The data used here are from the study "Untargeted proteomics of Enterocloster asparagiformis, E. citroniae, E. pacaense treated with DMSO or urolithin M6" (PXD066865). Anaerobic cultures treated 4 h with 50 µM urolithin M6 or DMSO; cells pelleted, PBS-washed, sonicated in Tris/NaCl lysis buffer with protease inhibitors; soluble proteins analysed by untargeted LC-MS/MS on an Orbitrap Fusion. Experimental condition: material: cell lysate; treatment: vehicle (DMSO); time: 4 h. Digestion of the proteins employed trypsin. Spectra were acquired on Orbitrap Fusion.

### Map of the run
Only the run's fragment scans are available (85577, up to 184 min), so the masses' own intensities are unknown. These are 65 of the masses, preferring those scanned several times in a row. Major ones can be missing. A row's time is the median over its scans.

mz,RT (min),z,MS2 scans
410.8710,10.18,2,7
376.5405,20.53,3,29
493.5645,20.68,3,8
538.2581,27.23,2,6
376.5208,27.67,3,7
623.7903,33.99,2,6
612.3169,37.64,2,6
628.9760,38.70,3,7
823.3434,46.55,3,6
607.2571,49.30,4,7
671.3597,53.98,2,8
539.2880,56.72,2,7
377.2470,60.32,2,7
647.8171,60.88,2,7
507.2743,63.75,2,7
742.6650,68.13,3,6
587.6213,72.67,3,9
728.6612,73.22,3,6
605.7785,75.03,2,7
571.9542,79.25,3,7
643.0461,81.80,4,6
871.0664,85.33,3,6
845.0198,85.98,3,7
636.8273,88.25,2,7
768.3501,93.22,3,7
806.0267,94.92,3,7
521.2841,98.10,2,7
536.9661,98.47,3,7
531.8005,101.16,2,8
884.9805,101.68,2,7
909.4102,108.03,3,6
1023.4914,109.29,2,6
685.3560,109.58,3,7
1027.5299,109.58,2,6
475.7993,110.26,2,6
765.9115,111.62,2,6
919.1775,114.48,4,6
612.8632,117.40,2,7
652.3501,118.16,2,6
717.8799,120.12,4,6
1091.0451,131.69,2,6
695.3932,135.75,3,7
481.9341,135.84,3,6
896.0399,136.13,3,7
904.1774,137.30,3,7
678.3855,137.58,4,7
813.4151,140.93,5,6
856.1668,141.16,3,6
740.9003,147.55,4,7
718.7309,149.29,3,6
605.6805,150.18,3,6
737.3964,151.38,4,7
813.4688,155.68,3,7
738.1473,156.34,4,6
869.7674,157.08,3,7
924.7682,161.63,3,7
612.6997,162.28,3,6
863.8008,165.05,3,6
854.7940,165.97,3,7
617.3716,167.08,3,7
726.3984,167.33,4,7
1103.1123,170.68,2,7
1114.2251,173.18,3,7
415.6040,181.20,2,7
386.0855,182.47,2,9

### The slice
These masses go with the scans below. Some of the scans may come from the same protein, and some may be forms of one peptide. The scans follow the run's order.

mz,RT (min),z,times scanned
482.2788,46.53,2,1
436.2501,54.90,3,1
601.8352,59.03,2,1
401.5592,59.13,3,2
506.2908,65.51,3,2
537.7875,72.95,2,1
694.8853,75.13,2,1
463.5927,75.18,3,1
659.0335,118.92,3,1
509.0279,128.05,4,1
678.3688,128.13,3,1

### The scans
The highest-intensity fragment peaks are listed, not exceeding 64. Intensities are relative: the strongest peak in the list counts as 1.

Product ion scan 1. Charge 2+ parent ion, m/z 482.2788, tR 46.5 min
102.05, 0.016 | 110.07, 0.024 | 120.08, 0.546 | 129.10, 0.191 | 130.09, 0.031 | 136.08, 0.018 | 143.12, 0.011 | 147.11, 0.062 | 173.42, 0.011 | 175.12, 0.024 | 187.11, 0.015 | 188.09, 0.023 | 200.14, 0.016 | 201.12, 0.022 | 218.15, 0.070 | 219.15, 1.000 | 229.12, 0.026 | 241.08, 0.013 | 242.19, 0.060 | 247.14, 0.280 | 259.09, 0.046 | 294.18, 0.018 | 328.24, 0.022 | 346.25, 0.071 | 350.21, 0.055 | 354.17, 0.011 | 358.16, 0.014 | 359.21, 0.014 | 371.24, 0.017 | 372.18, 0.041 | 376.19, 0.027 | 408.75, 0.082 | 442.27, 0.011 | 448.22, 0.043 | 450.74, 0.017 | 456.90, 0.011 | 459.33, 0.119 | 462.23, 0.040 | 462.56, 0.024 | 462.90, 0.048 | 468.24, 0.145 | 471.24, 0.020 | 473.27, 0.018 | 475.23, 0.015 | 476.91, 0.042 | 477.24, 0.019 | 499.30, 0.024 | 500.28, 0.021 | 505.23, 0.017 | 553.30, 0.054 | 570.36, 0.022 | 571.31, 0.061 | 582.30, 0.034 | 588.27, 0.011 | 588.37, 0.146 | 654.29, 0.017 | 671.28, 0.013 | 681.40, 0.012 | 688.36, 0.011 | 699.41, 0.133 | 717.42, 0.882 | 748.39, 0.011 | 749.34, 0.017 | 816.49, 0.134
Putative IDs:
1. FVEELKAK | firm, 99%
Protein: Large ribosomal subunit protein uL29 (rpmC, C0CVH8, [Clostridium] asparagiforme)
Assignments:
| m/z | ion |
|---|---|
| 147.11 | y1 |
| 218.15 | y2 |
| 346.25 | y3 |
| 459.33 | y4 |
| 588.37 | y5 |
| 717.42 | y6 |
| 359.21 | y6^2+ |
| 816.49 | y7 |
| 408.75 | y7^2+ |
| 247.14 | b2 |
| 376.19 | b3 |
| 505.23 | b4 |
| 129.10 | y1-H2O |
| 130.09 | y1-NH3 |
| 200.14 | y2-H2O |
| 201.12 | y2-NH3 |
| 328.24 | y3-H2O |
| 570.36 | y5-H2O |
| 699.41 | y6-H2O |
| 350.21 | y6-H2O^2+ |
| 219.15 | a2 |
| 477.24 | a4 |
| 473.27 | parent-H2O^2+ |
| 229.12 | internal VE |
| 241.08 | internal EE-H2O |
| 242.19 | internal LK |
| 259.09 | internal EE |
| 354.17 | internal EEL-H2O |
| 358.16 | internal VEE |
| 372.18 | internal EEL |
| 442.27 | internal ELKA |
| 500.28 | internal EELK |
| 102.05 | Imm-E |
| 120.08 | Imm-F |

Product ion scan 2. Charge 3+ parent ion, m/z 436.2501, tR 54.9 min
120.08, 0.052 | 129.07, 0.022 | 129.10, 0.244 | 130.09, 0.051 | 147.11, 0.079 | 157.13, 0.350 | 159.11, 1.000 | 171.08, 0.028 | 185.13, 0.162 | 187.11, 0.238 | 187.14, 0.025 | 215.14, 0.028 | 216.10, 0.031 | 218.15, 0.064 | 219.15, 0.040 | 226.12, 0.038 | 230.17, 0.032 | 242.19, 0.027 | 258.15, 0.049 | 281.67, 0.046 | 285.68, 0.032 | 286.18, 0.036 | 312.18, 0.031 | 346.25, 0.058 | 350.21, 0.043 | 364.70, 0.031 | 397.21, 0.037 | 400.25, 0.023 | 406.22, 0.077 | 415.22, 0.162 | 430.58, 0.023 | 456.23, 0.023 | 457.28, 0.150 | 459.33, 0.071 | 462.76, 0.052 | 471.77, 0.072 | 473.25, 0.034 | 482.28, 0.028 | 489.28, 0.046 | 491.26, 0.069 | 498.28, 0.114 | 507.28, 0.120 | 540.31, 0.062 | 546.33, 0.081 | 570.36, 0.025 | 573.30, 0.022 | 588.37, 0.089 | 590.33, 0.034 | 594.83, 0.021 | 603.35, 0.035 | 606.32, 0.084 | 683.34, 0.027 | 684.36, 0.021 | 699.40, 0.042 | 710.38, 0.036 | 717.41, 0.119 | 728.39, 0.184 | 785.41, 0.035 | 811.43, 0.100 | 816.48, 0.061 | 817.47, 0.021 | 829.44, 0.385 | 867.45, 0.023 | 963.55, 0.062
Compared with scan 1, this peptide measures about 343.19 Da heavier. Shared peaks include scan 1's y1, y2, y3, y4, y5, y6 and y7. Shifted by that mass: that scan's b2 to 590.33 (b5 here).
Putative IDs:
1. TNKFVEELKAK | firm, 99%
Protein: Large ribosomal subunit protein uL29 (rpmC, C0CVH8, [Clostridium] asparagiforme)
Assignments:
| m/z | ion |
|---|---|
| 147.11 | y1 |
| 218.15 | y2 |
| 346.25 | y3 |
| 459.33 | y4 |
| 230.17 | y4^2+ |
| 588.37 | y5 |
| 717.41 | y6 |
| 816.48 | y7 |
| 963.55 | y8 |
| 482.28 | y8^2+ |
| 546.33 | y9^2+ |
| 603.35 | y10^2+ |
| 216.10 | b2 |
| 491.26 | b4 |
| 590.33 | b5 |
| 129.10 | y1-H2O |
| 130.09 | y1-NH3 |
| 570.36 | y5-H2O |
| 285.68 | y5-H2O^2+ |
| 286.18 | y5-NH3^2+ |
| 699.40 | y6-H2O |
| 350.21 | y6-H2O^2+ |
| 594.83 | y10-NH3^2+ |
| 473.25 | b4-H2O |
| 573.30 | b5-NH3 |
| 430.58 | parent-NH3^3+ |
| 120.08 | Imm-F |

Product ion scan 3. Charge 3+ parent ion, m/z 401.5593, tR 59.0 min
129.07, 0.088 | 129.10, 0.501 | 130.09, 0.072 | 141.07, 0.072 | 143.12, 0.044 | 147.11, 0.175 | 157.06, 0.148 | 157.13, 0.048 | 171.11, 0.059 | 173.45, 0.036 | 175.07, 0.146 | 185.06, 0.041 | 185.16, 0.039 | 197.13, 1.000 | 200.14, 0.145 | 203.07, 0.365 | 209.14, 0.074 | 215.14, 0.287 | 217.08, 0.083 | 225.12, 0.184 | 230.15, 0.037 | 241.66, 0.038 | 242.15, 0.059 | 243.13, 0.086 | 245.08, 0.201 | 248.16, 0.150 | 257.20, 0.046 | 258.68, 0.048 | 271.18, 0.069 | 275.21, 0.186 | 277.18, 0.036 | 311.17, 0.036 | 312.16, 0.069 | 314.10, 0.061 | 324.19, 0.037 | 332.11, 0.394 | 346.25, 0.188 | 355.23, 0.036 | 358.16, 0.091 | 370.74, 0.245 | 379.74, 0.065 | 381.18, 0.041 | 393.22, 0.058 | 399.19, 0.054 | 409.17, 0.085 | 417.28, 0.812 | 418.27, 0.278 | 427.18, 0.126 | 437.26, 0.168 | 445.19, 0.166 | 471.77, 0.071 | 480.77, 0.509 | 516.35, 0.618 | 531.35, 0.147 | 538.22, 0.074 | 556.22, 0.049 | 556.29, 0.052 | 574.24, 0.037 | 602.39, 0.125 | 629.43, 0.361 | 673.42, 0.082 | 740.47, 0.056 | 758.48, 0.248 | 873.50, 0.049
Putative IDs:
1. ELSDELVAAKK | firm, 99%
Protein: Large ribosomal subunit protein uL29 (rpmC, C0CVH8, [Clostridium] asparagiforme)
Assignments:
| m/z | ion |
|---|---|
| 147.11 | y1 |
| 275.21 | y2 |
| 346.25 | y3 |
| 417.28 | y4 |
| 209.14 | y4^2+ |
| 516.35 | y5 |
| 258.68 | y5^2+ |
| 629.43 | y6 |
| 758.48 | y7 |
| 379.74 | y7^2+ |
| 873.50 | y8 |
| 437.26 | y8^2+ |
| 480.77 | y9^2+ |
| 243.13 | b2 |
| 445.19 | b4 |
| 574.24 | b5 |
| 129.10 | y1-H2O |
| 130.09 | y1-NH3 |
| 257.20 | y2-H2O |
| 740.47 | y7-H2O |
| 370.74 | y7-H2O^2+ |
| 471.77 | y9-H2O^2+ |
| 225.12 | b2-H2O |
| 312.16 | b3-H2O |
| 427.18 | b4-H2O |
| 556.22 | b5-H2O |
| 215.14 | a2 |
| 143.12 | internal VA-CO |
| 171.11 | internal VA |
| 175.07 | internal SD-CO |
| 185.06 | internal SD-H2O |
| 200.14 | internal AK |
| 203.07 | internal SD |
| 217.08 | internal DE-CO |
| 242.15 | internal VAA |
| 245.08 | internal DE |
| 271.18 | internal AAK |
| 314.10 | internal SDE-H2O |
| 332.11 | internal SDE |
| 355.23 | internal LVAA |
| 358.16 | internal DEL |

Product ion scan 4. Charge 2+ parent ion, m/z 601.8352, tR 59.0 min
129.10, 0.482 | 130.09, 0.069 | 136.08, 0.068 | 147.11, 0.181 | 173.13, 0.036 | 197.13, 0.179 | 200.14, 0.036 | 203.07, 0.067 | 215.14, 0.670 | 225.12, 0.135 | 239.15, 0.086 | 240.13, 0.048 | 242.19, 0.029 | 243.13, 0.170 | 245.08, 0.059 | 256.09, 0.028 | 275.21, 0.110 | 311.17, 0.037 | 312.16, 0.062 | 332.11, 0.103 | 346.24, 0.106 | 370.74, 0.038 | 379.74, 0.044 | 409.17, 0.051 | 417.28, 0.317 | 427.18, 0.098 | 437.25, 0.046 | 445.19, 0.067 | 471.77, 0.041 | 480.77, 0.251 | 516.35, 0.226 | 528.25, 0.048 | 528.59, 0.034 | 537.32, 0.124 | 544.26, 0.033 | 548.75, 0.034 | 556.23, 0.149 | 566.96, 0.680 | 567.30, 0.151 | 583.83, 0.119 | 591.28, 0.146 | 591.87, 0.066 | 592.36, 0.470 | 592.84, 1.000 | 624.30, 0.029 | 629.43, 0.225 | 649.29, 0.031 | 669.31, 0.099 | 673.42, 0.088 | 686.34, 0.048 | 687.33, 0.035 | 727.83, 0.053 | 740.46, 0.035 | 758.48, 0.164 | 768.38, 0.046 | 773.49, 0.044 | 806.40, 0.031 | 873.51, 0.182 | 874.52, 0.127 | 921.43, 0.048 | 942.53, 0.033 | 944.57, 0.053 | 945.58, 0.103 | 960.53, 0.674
Same neutral mass as scan 3, in a different charge state and at about the same time. Recurring here: that scan's y4, y5, y6, y7, y7^2+, y8, y8^2+ and y9^2+.
Putative IDs:
1. ELSDELVAAKK | firm, 99%
Protein: Large ribosomal subunit protein uL29 (rpmC, C0CVH8, [Clostridium] asparagiforme)
Assignments:
| m/z | ion |
|---|---|
| 147.11 | y1 |
| 275.21 | y2 |
| 346.24 | y3 |
| 417.28 | y4 |
| 516.35 | y5 |
| 629.43 | y6 |
| 758.48 | y7 |
| 379.74 | y7^2+ |
| 873.51 | y8 |
| 437.25 | y8^2+ |
| 960.53 | y9 |
| 480.77 | y9^2+ |
| 537.32 | y10^2+ |
| 243.13 | b2 |
| 445.19 | b4 |
| 129.10 | y1-H2O |
| 130.09 | y1-NH3 |
| 740.46 | y7-H2O |
| 370.74 | y7-H2O^2+ |
| 942.53 | y9-H2O |
| 471.77 | y9-H2O^2+ |
| 225.12 | b2-H2O |
| 312.16 | b3-H2O |
| 427.18 | b4-H2O |
| 556.23 | b5-H2O |
| 669.31 | b6-H2O |
| 768.38 | b7-H2O |
| 215.14 | a2 |
| 592.84 | parent-H2O^2+ |
| 200.14 | internal AK |
| 203.07 | internal SD |
| 245.08 | internal DE |
| 332.11 | internal SDE |

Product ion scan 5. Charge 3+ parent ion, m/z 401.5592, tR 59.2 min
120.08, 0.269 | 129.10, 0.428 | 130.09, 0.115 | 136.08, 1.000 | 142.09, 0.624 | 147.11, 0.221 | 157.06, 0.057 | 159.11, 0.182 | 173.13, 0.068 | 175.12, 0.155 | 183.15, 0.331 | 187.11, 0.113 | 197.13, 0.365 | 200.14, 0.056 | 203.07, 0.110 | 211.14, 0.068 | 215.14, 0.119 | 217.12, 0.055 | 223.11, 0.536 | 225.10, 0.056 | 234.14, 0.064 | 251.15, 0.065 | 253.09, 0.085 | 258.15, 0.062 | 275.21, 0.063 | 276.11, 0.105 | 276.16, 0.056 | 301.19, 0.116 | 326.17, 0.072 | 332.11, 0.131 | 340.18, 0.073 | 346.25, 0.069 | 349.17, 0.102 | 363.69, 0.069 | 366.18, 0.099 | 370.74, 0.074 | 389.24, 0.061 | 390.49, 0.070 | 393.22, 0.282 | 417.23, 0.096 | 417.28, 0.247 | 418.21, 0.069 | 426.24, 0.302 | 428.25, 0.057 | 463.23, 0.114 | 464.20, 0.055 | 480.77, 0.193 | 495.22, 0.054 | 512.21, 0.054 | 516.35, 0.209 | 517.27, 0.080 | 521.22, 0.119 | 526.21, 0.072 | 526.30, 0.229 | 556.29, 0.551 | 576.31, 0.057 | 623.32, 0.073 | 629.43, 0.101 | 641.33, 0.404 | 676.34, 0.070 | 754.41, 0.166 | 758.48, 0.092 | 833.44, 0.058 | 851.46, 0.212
Same neutral mass as scan 4, at another charge and at about the same time. The peaks in common include that scan's y1, y2, y3, y4, y5, y6, y7 and y9^2+.
Putative IDs:
1. ELSDELVAAKK | firm, 99%
Protein: Large ribosomal subunit protein uL29 (rpmC, C0CVH8, [Clostridium] asparagiforme)
Assignments:
| m/z | ion |
|---|---|
| 147.11 | y1 |
| 275.21 | y2 |
| 346.25 | y3 |
| 417.28 | y4 |
| 516.35 | y5 |
| 629.43 | y6 |
| 758.48 | y7 |
| 480.77 | y9^2+ |
| 129.10 | y1-H2O |
| 130.09 | y1-NH3 |
| 370.74 | y7-H2O^2+ |
| 428.25 | y8-H2O^2+ |
| 215.14 | a2 |
Probably mixed in: VSYPIDHIEK (3+), giving b2 187.11, y2 276.16, y3 389.24, y4 526.30, y5 641.33, y6 754.41, y7 851.46

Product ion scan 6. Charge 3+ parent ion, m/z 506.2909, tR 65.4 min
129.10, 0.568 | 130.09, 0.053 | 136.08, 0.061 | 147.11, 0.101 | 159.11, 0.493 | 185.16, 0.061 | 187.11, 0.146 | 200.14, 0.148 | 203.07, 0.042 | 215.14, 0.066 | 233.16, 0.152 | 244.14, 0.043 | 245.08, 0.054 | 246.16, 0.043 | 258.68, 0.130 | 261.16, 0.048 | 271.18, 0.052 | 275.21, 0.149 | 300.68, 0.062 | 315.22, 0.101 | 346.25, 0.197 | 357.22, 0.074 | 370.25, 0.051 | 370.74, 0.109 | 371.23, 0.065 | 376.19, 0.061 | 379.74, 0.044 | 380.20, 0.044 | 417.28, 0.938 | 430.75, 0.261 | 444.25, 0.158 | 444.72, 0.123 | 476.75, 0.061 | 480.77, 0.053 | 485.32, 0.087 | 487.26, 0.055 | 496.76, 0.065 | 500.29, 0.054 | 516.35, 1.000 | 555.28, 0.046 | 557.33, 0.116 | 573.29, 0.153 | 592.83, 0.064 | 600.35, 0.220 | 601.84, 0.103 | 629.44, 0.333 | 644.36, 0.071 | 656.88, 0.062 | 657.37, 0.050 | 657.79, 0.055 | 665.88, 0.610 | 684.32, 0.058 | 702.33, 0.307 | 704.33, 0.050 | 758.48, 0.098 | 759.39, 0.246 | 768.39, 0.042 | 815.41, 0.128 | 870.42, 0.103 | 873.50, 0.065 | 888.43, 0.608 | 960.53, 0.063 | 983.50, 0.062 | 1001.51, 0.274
Compared with scan 3, the neutral mass is about 314.19 Da heavier. Shared peaks include scan 3's y4, y5, y5^2+, y6, y7, y7^2+, y8 and y9^2+. Moved by the same mass: scan 3's b2 to 557.33 (b5 here), b4 to 759.39 (b7 here), b5 to 888.43 (b8 here).
Putative IDs:
1. SVKELSDELVAAKK | firm, 99%
Protein: Large ribosomal subunit protein uL29 (rpmC, C0CVH8, [Clostridium] asparagiforme)
Assignments:
| m/z | ion |
|---|---|
| 147.11 | y1 |
| 275.21 | y2 |
| 346.25 | y3 |
| 417.28 | y4 |
| 516.35 | y5 |
| 258.68 | y5^2+ |
| 629.44 | y6 |
| 315.22 | y6^2+ |
| 758.48 | y7 |
| 379.74 | y7^2+ |
| 873.50 | y8 |
| 960.53 | y9 |
| 480.77 | y9^2+ |
| 601.84 | y11^2+ |
| 665.88 | y12^2+ |
| 187.11 | b2 |
| 557.33 | b5 |
| 644.36 | b6 |
| 759.39 | b7 |
| 380.20 | b7^2+ |
| 888.43 | b8 |
| 444.72 | b8^2+ |
| 1001.51 | b9 |
| 129.10 | y1-H2O |
| 130.09 | y1-NH3 |
| 370.74 | y7-H2O^2+ |
| 592.83 | y11-H2O^2+ |
| 656.88 | y12-H2O^2+ |
| 657.37 | y12-NH3^2+ |
| 870.42 | b8-H2O |
| 983.50 | b9-H2O |
| 159.11 | a2 |
| 500.29 | parent-H2O^3+ |
| 200.14 | internal AK |
| 203.07 | internal SD |
| 245.08 | internal DE |
| 271.18 | internal AAK |
| 370.25 | internal VAAK |

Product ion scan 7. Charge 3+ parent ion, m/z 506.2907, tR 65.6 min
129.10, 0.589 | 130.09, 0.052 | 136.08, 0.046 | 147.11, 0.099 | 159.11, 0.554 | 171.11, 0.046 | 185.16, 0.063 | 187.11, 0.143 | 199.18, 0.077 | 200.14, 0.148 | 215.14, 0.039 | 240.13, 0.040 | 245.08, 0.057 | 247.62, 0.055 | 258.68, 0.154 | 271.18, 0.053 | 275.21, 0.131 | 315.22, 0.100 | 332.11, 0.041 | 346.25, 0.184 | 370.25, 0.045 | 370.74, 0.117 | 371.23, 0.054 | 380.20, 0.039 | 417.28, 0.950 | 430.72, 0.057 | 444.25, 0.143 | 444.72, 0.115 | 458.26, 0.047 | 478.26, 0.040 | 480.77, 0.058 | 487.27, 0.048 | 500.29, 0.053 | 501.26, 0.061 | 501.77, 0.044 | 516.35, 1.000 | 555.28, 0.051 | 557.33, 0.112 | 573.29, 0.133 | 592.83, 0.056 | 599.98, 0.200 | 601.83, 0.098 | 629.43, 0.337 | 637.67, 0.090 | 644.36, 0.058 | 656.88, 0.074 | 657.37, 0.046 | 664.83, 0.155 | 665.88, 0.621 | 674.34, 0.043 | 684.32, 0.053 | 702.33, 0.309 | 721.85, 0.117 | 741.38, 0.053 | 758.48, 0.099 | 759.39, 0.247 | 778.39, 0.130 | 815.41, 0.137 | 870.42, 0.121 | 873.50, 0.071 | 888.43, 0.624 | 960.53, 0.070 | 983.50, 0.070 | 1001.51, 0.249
Same precursor as scan 6 and at about the same time. Recurring here: that scan's y6, y6^2+, y7, y8, y9, y9^2+, y11^2+ and y12^2+.
Putative IDs:
1. SVKELSDELVAAKK | firm, 99%
Protein: Large ribosomal subunit protein uL29 (rpmC, C0CVH8, [Clostridium] asparagiforme)
Assignments:
| m/z | ion |
|---|---|
| 147.11 | y1 |
| 275.21 | y2 |
| 346.25 | y3 |
| 417.28 | y4 |
| 516.35 | y5 |
| 258.68 | y5^2+ |
| 629.43 | y6 |
| 315.22 | y6^2+ |
| 758.48 | y7 |
| 873.50 | y8 |
| 960.53 | y9 |
| 480.77 | y9^2+ |
| 601.83 | y11^2+ |
| 665.88 | y12^2+ |
| 187.11 | b2 |
| 557.33 | b5 |
| 644.36 | b6 |
| 759.39 | b7 |
| 380.20 | b7^2+ |
| 888.43 | b8 |
| 444.72 | b8^2+ |
| 1001.51 | b9 |
| 501.26 | b9^2+ |
| 129.10 | y1-H2O |
| 130.09 | y1-NH3 |
| 370.74 | y7-H2O^2+ |
| 371.23 | y7-NH3^2+ |
| 592.83 | y11-H2O^2+ |
| 656.88 | y12-H2O^2+ |
| 657.37 | y12-NH3^2+ |
| 741.38 | b7-H2O |
| 870.42 | b8-H2O |
| 983.50 | b9-H2O |
| 159.11 | a2 |
| 500.29 | parent-H2O^3+ |
| 171.11 | internal VA |
| 200.14 | internal AK |
| 245.08 | internal DE |
| 271.18 | internal AAK |
| 332.11 | internal SDE |
| 370.25 | internal VAAK |
| 458.26 | internal KELS |

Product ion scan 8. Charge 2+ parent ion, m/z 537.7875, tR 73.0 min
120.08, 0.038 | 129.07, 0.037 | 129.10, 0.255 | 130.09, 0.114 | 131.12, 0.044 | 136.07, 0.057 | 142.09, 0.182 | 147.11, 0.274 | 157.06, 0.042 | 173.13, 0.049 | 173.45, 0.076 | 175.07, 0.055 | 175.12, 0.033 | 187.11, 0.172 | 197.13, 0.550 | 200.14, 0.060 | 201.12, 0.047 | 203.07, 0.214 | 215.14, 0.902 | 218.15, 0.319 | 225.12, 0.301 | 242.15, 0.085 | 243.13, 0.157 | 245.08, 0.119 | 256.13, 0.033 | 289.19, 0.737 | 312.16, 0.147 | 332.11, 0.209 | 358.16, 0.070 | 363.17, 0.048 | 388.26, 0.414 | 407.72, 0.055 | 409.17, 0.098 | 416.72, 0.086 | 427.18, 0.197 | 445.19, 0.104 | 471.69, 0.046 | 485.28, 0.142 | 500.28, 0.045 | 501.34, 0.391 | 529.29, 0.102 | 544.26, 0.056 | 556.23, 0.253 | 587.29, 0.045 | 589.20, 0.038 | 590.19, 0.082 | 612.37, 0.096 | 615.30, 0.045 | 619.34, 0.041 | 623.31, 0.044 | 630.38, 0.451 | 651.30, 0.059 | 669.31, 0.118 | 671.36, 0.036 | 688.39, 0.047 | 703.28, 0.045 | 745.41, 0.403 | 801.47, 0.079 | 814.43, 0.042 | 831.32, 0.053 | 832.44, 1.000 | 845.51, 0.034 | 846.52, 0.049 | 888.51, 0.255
Compared with scan 5, this peptide measures about 128.10 Da lighter. The peaks in common include scan 5's y1. Moved by the same mass: that scan's y3 to 218.15 (y2 here), y4 to 289.19 (y3 here), y5 to 388.26 (y4 here), y6 to 501.34 (y5 here), y7 to 630.38 (y6 here).
Putative IDs:
1. ELSDELVAAK | firm, 99%
Protein: Large ribosomal subunit protein uL29 (rpmC, C0CVH8, [Clostridium] asparagiforme)
Assignments:
| m/z | ion |
|---|---|
| 147.11 | y1 |
| 218.15 | y2 |
| 289.19 | y3 |
| 388.26 | y4 |
| 501.34 | y5 |
| 630.38 | y6 |
| 745.41 | y7 |
| 832.44 | y8 |
| 416.72 | y8^2+ |
| 243.13 | b2 |
| 445.19 | b4 |
| 129.10 | y1-H2O |
| 130.09 | y1-NH3 |
| 200.14 | y2-H2O |
| 201.12 | y2-NH3 |
| 612.37 | y6-H2O |
| 814.43 | y8-H2O |
| 407.72 | y8-H2O^2+ |
| 225.12 | b2-H2O |
| 312.16 | b3-H2O |
| 427.18 | b4-H2O |
| 556.23 | b5-H2O |
| 669.31 | b6-H2O |
| 215.14 | a2 |
| 175.07 | internal SD-CO |
| 203.07 | internal SD |
| 242.15 | internal VAA |
| 245.08 | internal DE |
| 332.11 | internal SDE |
| 358.16 | internal DEL |

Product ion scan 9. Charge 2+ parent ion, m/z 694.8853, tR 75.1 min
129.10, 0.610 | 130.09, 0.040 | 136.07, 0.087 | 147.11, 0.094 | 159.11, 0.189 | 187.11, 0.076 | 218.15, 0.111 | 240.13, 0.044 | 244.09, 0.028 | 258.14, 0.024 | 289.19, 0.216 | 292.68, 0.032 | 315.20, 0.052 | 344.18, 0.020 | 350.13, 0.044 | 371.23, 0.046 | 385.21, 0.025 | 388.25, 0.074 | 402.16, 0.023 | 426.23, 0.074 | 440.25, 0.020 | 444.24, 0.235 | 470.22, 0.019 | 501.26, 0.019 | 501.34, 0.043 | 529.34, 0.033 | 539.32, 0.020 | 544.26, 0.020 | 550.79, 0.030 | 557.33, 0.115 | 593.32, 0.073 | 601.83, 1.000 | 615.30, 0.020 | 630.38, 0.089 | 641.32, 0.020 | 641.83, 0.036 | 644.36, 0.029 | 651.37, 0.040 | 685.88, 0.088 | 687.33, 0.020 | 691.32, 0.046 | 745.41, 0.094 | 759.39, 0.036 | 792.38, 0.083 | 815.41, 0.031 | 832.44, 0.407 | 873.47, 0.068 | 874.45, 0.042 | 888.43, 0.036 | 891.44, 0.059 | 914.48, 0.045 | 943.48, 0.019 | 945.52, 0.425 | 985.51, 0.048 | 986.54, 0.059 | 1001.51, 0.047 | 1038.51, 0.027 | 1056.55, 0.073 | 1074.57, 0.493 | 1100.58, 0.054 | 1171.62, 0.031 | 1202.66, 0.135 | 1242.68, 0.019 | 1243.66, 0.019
Relative to scan 7, this peptide measures about 128.09 Da lighter. Shared peaks include that scan's b2, b5, b6, b7, b8, b9, b9^2+ and y1. Shifted by that mass: scan 7's y3 to 218.15 (y2 here), y4 to 289.19 (y3 here), y5 to 388.25 (y4 here), y6 to 501.34 (y5 here), y7 to 630.38 (y6 here).
Putative IDs:
1. SVKELSDELVAAK | firm, 99%
Protein: Large ribosomal subunit protein uL29 (rpmC, C0CVH8, [Clostridium] asparagiforme)
Assignments:
| m/z | ion |
|---|---|
| 147.11 | y1 |
| 218.15 | y2 |
| 289.19 | y3 |
| 388.25 | y4 |
| 501.34 | y5 |
| 630.38 | y6 |
| 745.41 | y7 |
| 832.44 | y8 |
| 945.52 | y9 |
| 1074.57 | y10 |
| 1202.66 | y11 |
| 601.83 | y11^2+ |
| 651.37 | y12^2+ |
| 187.11 | b2 |
| 315.20 | b3 |
| 444.24 | b4 |
| 557.33 | b5 |
| 644.36 | b6 |
| 759.39 | b7 |
| 888.43 | b8 |
| 1001.51 | b9 |
| 501.26 | b9^2+ |
| 1100.58 | b10 |
| 550.79 | b10^2+ |
| 1171.62 | b11 |
| 129.10 | y1-H2O |
| 130.09 | y1-NH3 |
| 371.23 | y4-NH3 |
| 815.41 | y8-NH3 |
| 1056.55 | y10-H2O |
| 593.32 | y11-NH3^2+ |
| 426.23 | b4-H2O |
| 539.32 | b5-H2O |
| 159.11 | a2 |
| 529.34 | a5 |
| 685.88 | parent-H2O^2+ |
| 240.13 | internal KE-H2O |
| 258.14 | internal KE |

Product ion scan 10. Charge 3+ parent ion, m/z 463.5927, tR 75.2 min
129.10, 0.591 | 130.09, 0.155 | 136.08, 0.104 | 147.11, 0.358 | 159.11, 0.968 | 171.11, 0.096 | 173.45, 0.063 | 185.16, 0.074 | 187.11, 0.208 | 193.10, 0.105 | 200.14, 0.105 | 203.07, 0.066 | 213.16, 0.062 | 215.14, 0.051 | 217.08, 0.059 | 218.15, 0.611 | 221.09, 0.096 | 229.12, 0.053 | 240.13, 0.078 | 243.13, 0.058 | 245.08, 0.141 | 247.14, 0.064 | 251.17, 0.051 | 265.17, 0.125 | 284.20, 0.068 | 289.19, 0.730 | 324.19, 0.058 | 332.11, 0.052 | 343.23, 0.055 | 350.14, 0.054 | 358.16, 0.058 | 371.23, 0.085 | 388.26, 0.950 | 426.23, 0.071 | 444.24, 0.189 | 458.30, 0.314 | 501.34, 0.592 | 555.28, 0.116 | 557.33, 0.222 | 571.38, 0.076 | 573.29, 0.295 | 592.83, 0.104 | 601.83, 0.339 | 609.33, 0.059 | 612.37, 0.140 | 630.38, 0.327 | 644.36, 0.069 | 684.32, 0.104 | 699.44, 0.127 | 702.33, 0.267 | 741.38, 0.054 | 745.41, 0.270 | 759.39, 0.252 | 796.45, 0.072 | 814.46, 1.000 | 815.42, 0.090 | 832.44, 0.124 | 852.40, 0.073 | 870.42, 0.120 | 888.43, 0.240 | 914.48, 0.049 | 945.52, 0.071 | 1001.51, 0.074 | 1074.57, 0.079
The same neutral mass as scan 9, at another charge and at about the same time. The peaks in common include that scan's y4, y5, y6, y7, y8, y9, y10 and y11^2+.
Putative IDs:
1. SVKELSDELVAAK | firm, 99%
Protein: Large ribosomal subunit protein uL29 (rpmC, C0CVH8, [Clostridium] asparagiforme)
Assignments:
| m/z | ion |
|---|---|
| 147.11 | y1 |
| 218.15 | y2 |
| 289.19 | y3 |
| 388.26 | y4 |
| 501.34 | y5 |
| 251.17 | y5^2+ |
| 630.38 | y6 |
| 745.41 | y7 |
| 832.44 | y8 |
| 945.52 | y9 |
| 1074.57 | y10 |
| 601.83 | y11^2+ |
| 187.11 | b2 |
| 444.24 | b4 |
| 557.33 | b5 |
| 644.36 | b6 |
| 759.39 | b7 |
| 888.43 | b8 |
| 1001.51 | b9 |
| 129.10 | y1-H2O |
| 130.09 | y1-NH3 |
| 200.14 | y2-H2O |
| 371.23 | y4-NH3 |
| 612.37 | y6-H2O |
| 815.42 | y8-NH3 |
| 592.83 | y11-H2O^2+ |
| 426.23 | b4-H2O |
| 741.38 | b7-H2O |
| 870.42 | b8-H2O |
| 159.11 | a2 |
| 171.11 | internal VA |
| 185.16 | internal LV-CO |
| 203.07 | internal SD |
| 213.16 | internal LV |
| 215.14 | internal EL-CO |
| 217.08 | internal DE-CO |
| 243.13 | internal EL |
| 245.08 | internal DE |
| 284.20 | internal LVA |
| 332.11 | internal SDE |
| 358.16 | internal DEL |
Probably mixed in: IDGAIPTIK (2+), giving b2 229.12, y4 458.30, y5 571.38, y7 699.44, y8 814.46

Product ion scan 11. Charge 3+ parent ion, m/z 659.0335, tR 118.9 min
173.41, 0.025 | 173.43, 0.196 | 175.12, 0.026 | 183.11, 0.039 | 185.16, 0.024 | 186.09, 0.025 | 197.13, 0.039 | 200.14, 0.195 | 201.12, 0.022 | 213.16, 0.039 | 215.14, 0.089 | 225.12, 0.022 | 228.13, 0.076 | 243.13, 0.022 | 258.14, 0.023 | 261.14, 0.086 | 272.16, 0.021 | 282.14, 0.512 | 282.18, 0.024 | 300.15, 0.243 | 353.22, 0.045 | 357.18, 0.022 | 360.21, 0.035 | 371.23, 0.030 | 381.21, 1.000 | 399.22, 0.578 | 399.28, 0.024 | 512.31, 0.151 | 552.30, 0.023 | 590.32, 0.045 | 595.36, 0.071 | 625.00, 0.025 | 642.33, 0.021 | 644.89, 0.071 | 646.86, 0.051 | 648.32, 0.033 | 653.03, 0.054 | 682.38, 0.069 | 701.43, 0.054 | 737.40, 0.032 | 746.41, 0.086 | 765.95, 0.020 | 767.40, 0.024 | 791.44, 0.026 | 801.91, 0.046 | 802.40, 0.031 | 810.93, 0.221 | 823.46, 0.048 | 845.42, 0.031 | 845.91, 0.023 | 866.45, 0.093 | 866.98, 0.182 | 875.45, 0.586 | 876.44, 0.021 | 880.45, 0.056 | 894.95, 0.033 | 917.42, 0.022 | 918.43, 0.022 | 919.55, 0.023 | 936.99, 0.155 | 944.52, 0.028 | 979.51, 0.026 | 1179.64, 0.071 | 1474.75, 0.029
Compared with scan 3, the neutral mass is about 772.42 Da heavier. Recurring here: that scan's b2. Moved by the same mass, divided by the ion's charge: that scan's y1 to 919.55 (y7 here), y4^2+ to 595.36 (y10^2+ here), y5^2+ to 644.89 (y11^2+ here), y7^2+ to 765.95 (y13^2+ here), y8^2+ to 823.46 (y14^2+ here).
Putative IDs:
1. ELSDELVAAKKELFNLR | good, 90%
Protein: Large ribosomal subunit protein uL29 (rpmC, C0CVH8, [Clostridium] asparagiforme)
Assignments:
| m/z | ion |
|---|---|
| 175.12 | y1 |
| 791.44 | y6 |
| 919.55 | y7 |
| 595.36 | y10^2+ |
| 644.89 | y11^2+ |
| 701.43 | y12^2+ |
| 765.95 | y13^2+ |
| 823.46 | y14^2+ |
| 866.98 | y15^2+ |
| 243.13 | b2 |
| 225.12 | b2-H2O |
| 215.14 | a2 |
| 653.03 | parent-H2O^3+ |
Probably mixed in: NLEEQAISLVGRDIYEK (3+), giving b2 228.13, b3 357.18, y4 552.30, y7 880.45, y10 1179.64

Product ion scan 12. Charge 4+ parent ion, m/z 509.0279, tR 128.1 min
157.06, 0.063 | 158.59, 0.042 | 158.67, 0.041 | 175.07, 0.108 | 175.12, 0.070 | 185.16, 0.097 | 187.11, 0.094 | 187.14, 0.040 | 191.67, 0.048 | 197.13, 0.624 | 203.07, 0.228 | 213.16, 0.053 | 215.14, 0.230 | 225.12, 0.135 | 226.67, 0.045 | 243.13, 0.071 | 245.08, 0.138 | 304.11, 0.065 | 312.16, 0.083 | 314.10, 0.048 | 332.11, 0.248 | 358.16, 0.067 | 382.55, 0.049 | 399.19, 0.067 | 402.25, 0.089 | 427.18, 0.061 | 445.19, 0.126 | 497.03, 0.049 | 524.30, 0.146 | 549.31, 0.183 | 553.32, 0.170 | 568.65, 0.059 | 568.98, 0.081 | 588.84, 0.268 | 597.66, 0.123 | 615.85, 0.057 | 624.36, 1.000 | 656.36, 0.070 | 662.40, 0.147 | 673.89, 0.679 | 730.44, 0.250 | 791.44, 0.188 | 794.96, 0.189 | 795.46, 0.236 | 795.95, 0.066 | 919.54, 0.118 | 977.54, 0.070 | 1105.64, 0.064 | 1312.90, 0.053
Putative IDs:
1. ELSDELVAAK(cm)KELFNLR | tentative, 40%
2. ELSDELVAAKK(cm)ELFNLR | speculative, 35%
Protein: Large ribosomal subunit protein uL29 (rpmC, C0CVH8, [Clostridium] asparagiforme), if the peptide is right
Assignments, taking the likeliest candidate:
| m/z | ion |
|---|---|
| 175.12 | y1 |
| 402.25 | y3 |
| 549.31 | y4 |
| 662.40 | y5 |
| 791.44 | y6 |
| 919.54 | y7 |
| 1105.64 | y8 |
| 553.32 | y8^2+ |
| 588.84 | y9^2+ |
| 624.36 | y10^2+ |
| 673.89 | y11^2+ |
| 730.44 | y12^2+ |
| 794.96 | y13^2+ |
| 568.65 | y14^3+ |
| 597.66 | y15^3+ |
| 243.13 | b2 |
| 445.19 | b4 |
| 615.85 | y10-NH3^2+ |
| 225.12 | b2-H2O |
| 312.16 | b3-H2O |
| 427.18 | b4-H2O |
| 215.14 | a2 |
| 175.07 | internal SD-CO |
| 185.16 | internal LV-CO |
| 203.07 | internal SD |
| 213.16 | internal LV |
| 245.08 | internal DE |
| 314.10 | internal SDE-H2O |
| 332.11 | internal SDE |
| 358.16 | internal DEL |
| 568.98 | y14^3+ isotope |
| 795.46 | y13^2+ isotope |

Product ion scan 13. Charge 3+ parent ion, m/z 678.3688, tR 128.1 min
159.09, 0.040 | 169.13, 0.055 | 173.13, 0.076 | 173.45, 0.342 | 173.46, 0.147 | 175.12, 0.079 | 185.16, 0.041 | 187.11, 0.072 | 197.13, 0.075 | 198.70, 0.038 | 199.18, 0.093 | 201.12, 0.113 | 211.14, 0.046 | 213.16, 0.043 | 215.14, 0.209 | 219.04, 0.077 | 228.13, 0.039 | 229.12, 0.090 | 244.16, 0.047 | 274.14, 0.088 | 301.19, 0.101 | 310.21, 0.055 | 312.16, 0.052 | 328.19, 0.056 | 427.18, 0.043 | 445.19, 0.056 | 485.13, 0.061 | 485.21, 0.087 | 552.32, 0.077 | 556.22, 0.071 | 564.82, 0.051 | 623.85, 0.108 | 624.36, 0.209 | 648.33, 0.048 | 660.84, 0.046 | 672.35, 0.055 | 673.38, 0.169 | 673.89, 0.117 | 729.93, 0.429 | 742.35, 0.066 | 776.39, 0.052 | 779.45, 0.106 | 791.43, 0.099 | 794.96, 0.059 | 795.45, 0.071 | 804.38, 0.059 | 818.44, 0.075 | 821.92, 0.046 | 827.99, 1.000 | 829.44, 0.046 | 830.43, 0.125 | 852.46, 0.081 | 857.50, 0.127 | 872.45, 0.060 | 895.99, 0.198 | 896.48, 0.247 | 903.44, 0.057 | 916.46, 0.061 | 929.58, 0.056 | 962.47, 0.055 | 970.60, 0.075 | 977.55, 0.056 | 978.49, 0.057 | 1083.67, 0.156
Relative to scan 11, this peptide measures about 58.01 Da heavier. Shared peaks include that scan's y1 and y6. Moved by the same mass, divided by the ion's charge: that scan's y7 to 977.55, y10^2+ to 624.36, y11^2+ to 673.89, y13^2+ to 794.96, y14^2+ to 852.46.
Putative IDs:
1. ELSDELVAAKK(cm)ELFNLR | fair, 65%
2. ELSDELVAAK(cm)KELFNLR | speculative, 5%
Protein: Large ribosomal subunit protein uL29 (rpmC, C0CVH8, [Clostridium] asparagiforme), if the peptide is right
Assignments, taking the likeliest candidate:
| m/z | ion |
|---|---|
| 175.12 | y1 |
| 791.43 | y6 |
| 977.55 | y7 |
| 624.36 | y10^2+ |
| 673.89 | y11^2+ |
| 794.96 | y13^2+ |
| 852.46 | y14^2+ |
| 895.99 | y15^2+ |
| 445.19 | b4 |
| 312.16 | b3-H2O |
| 427.18 | b4-H2O |
| 556.22 | b5-H2O |
| 215.14 | a2 |
| 672.35 | parent-H2O^3+ |
| 896.48 | y15^2+ isotope |

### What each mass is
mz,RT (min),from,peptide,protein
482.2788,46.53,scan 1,FVEELKAK,rpmC
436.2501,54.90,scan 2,TNKFVEELKAK,rpmC
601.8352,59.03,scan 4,ELSDELVAAKK,rpmC
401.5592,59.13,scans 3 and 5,ELSDELVAAKK,rpmC
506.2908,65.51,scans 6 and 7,SVKELSDELVAAKK,rpmC
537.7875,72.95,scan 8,ELSDELVAAK,rpmC
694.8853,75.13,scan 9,SVKELSDELVAAK,rpmC
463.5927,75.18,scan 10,SVKELSDELVAAK,rpmC
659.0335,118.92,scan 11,ELSDELVAAKKELFNLR,rpmC
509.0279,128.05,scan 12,ELSDELVAAK(cm)KELFNLR (only a guess),"rpmC, if the peptide is right"
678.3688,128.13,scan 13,ELSDELVAAKK(cm)ELFNLR (uncertain),"rpmC, if the peptide is right"

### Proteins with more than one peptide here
- Scans 1, 2, 3, 4, 5, 6, 7, 8, 9, 10 and 11: 7 peptides of Large ribosomal subunit protein uL29 (rpmC, C0CVH8, [Clostridium] asparagiforme). These scans cover residues 3-33 of its 67 residues. Scans 12 and 13 may belong here too.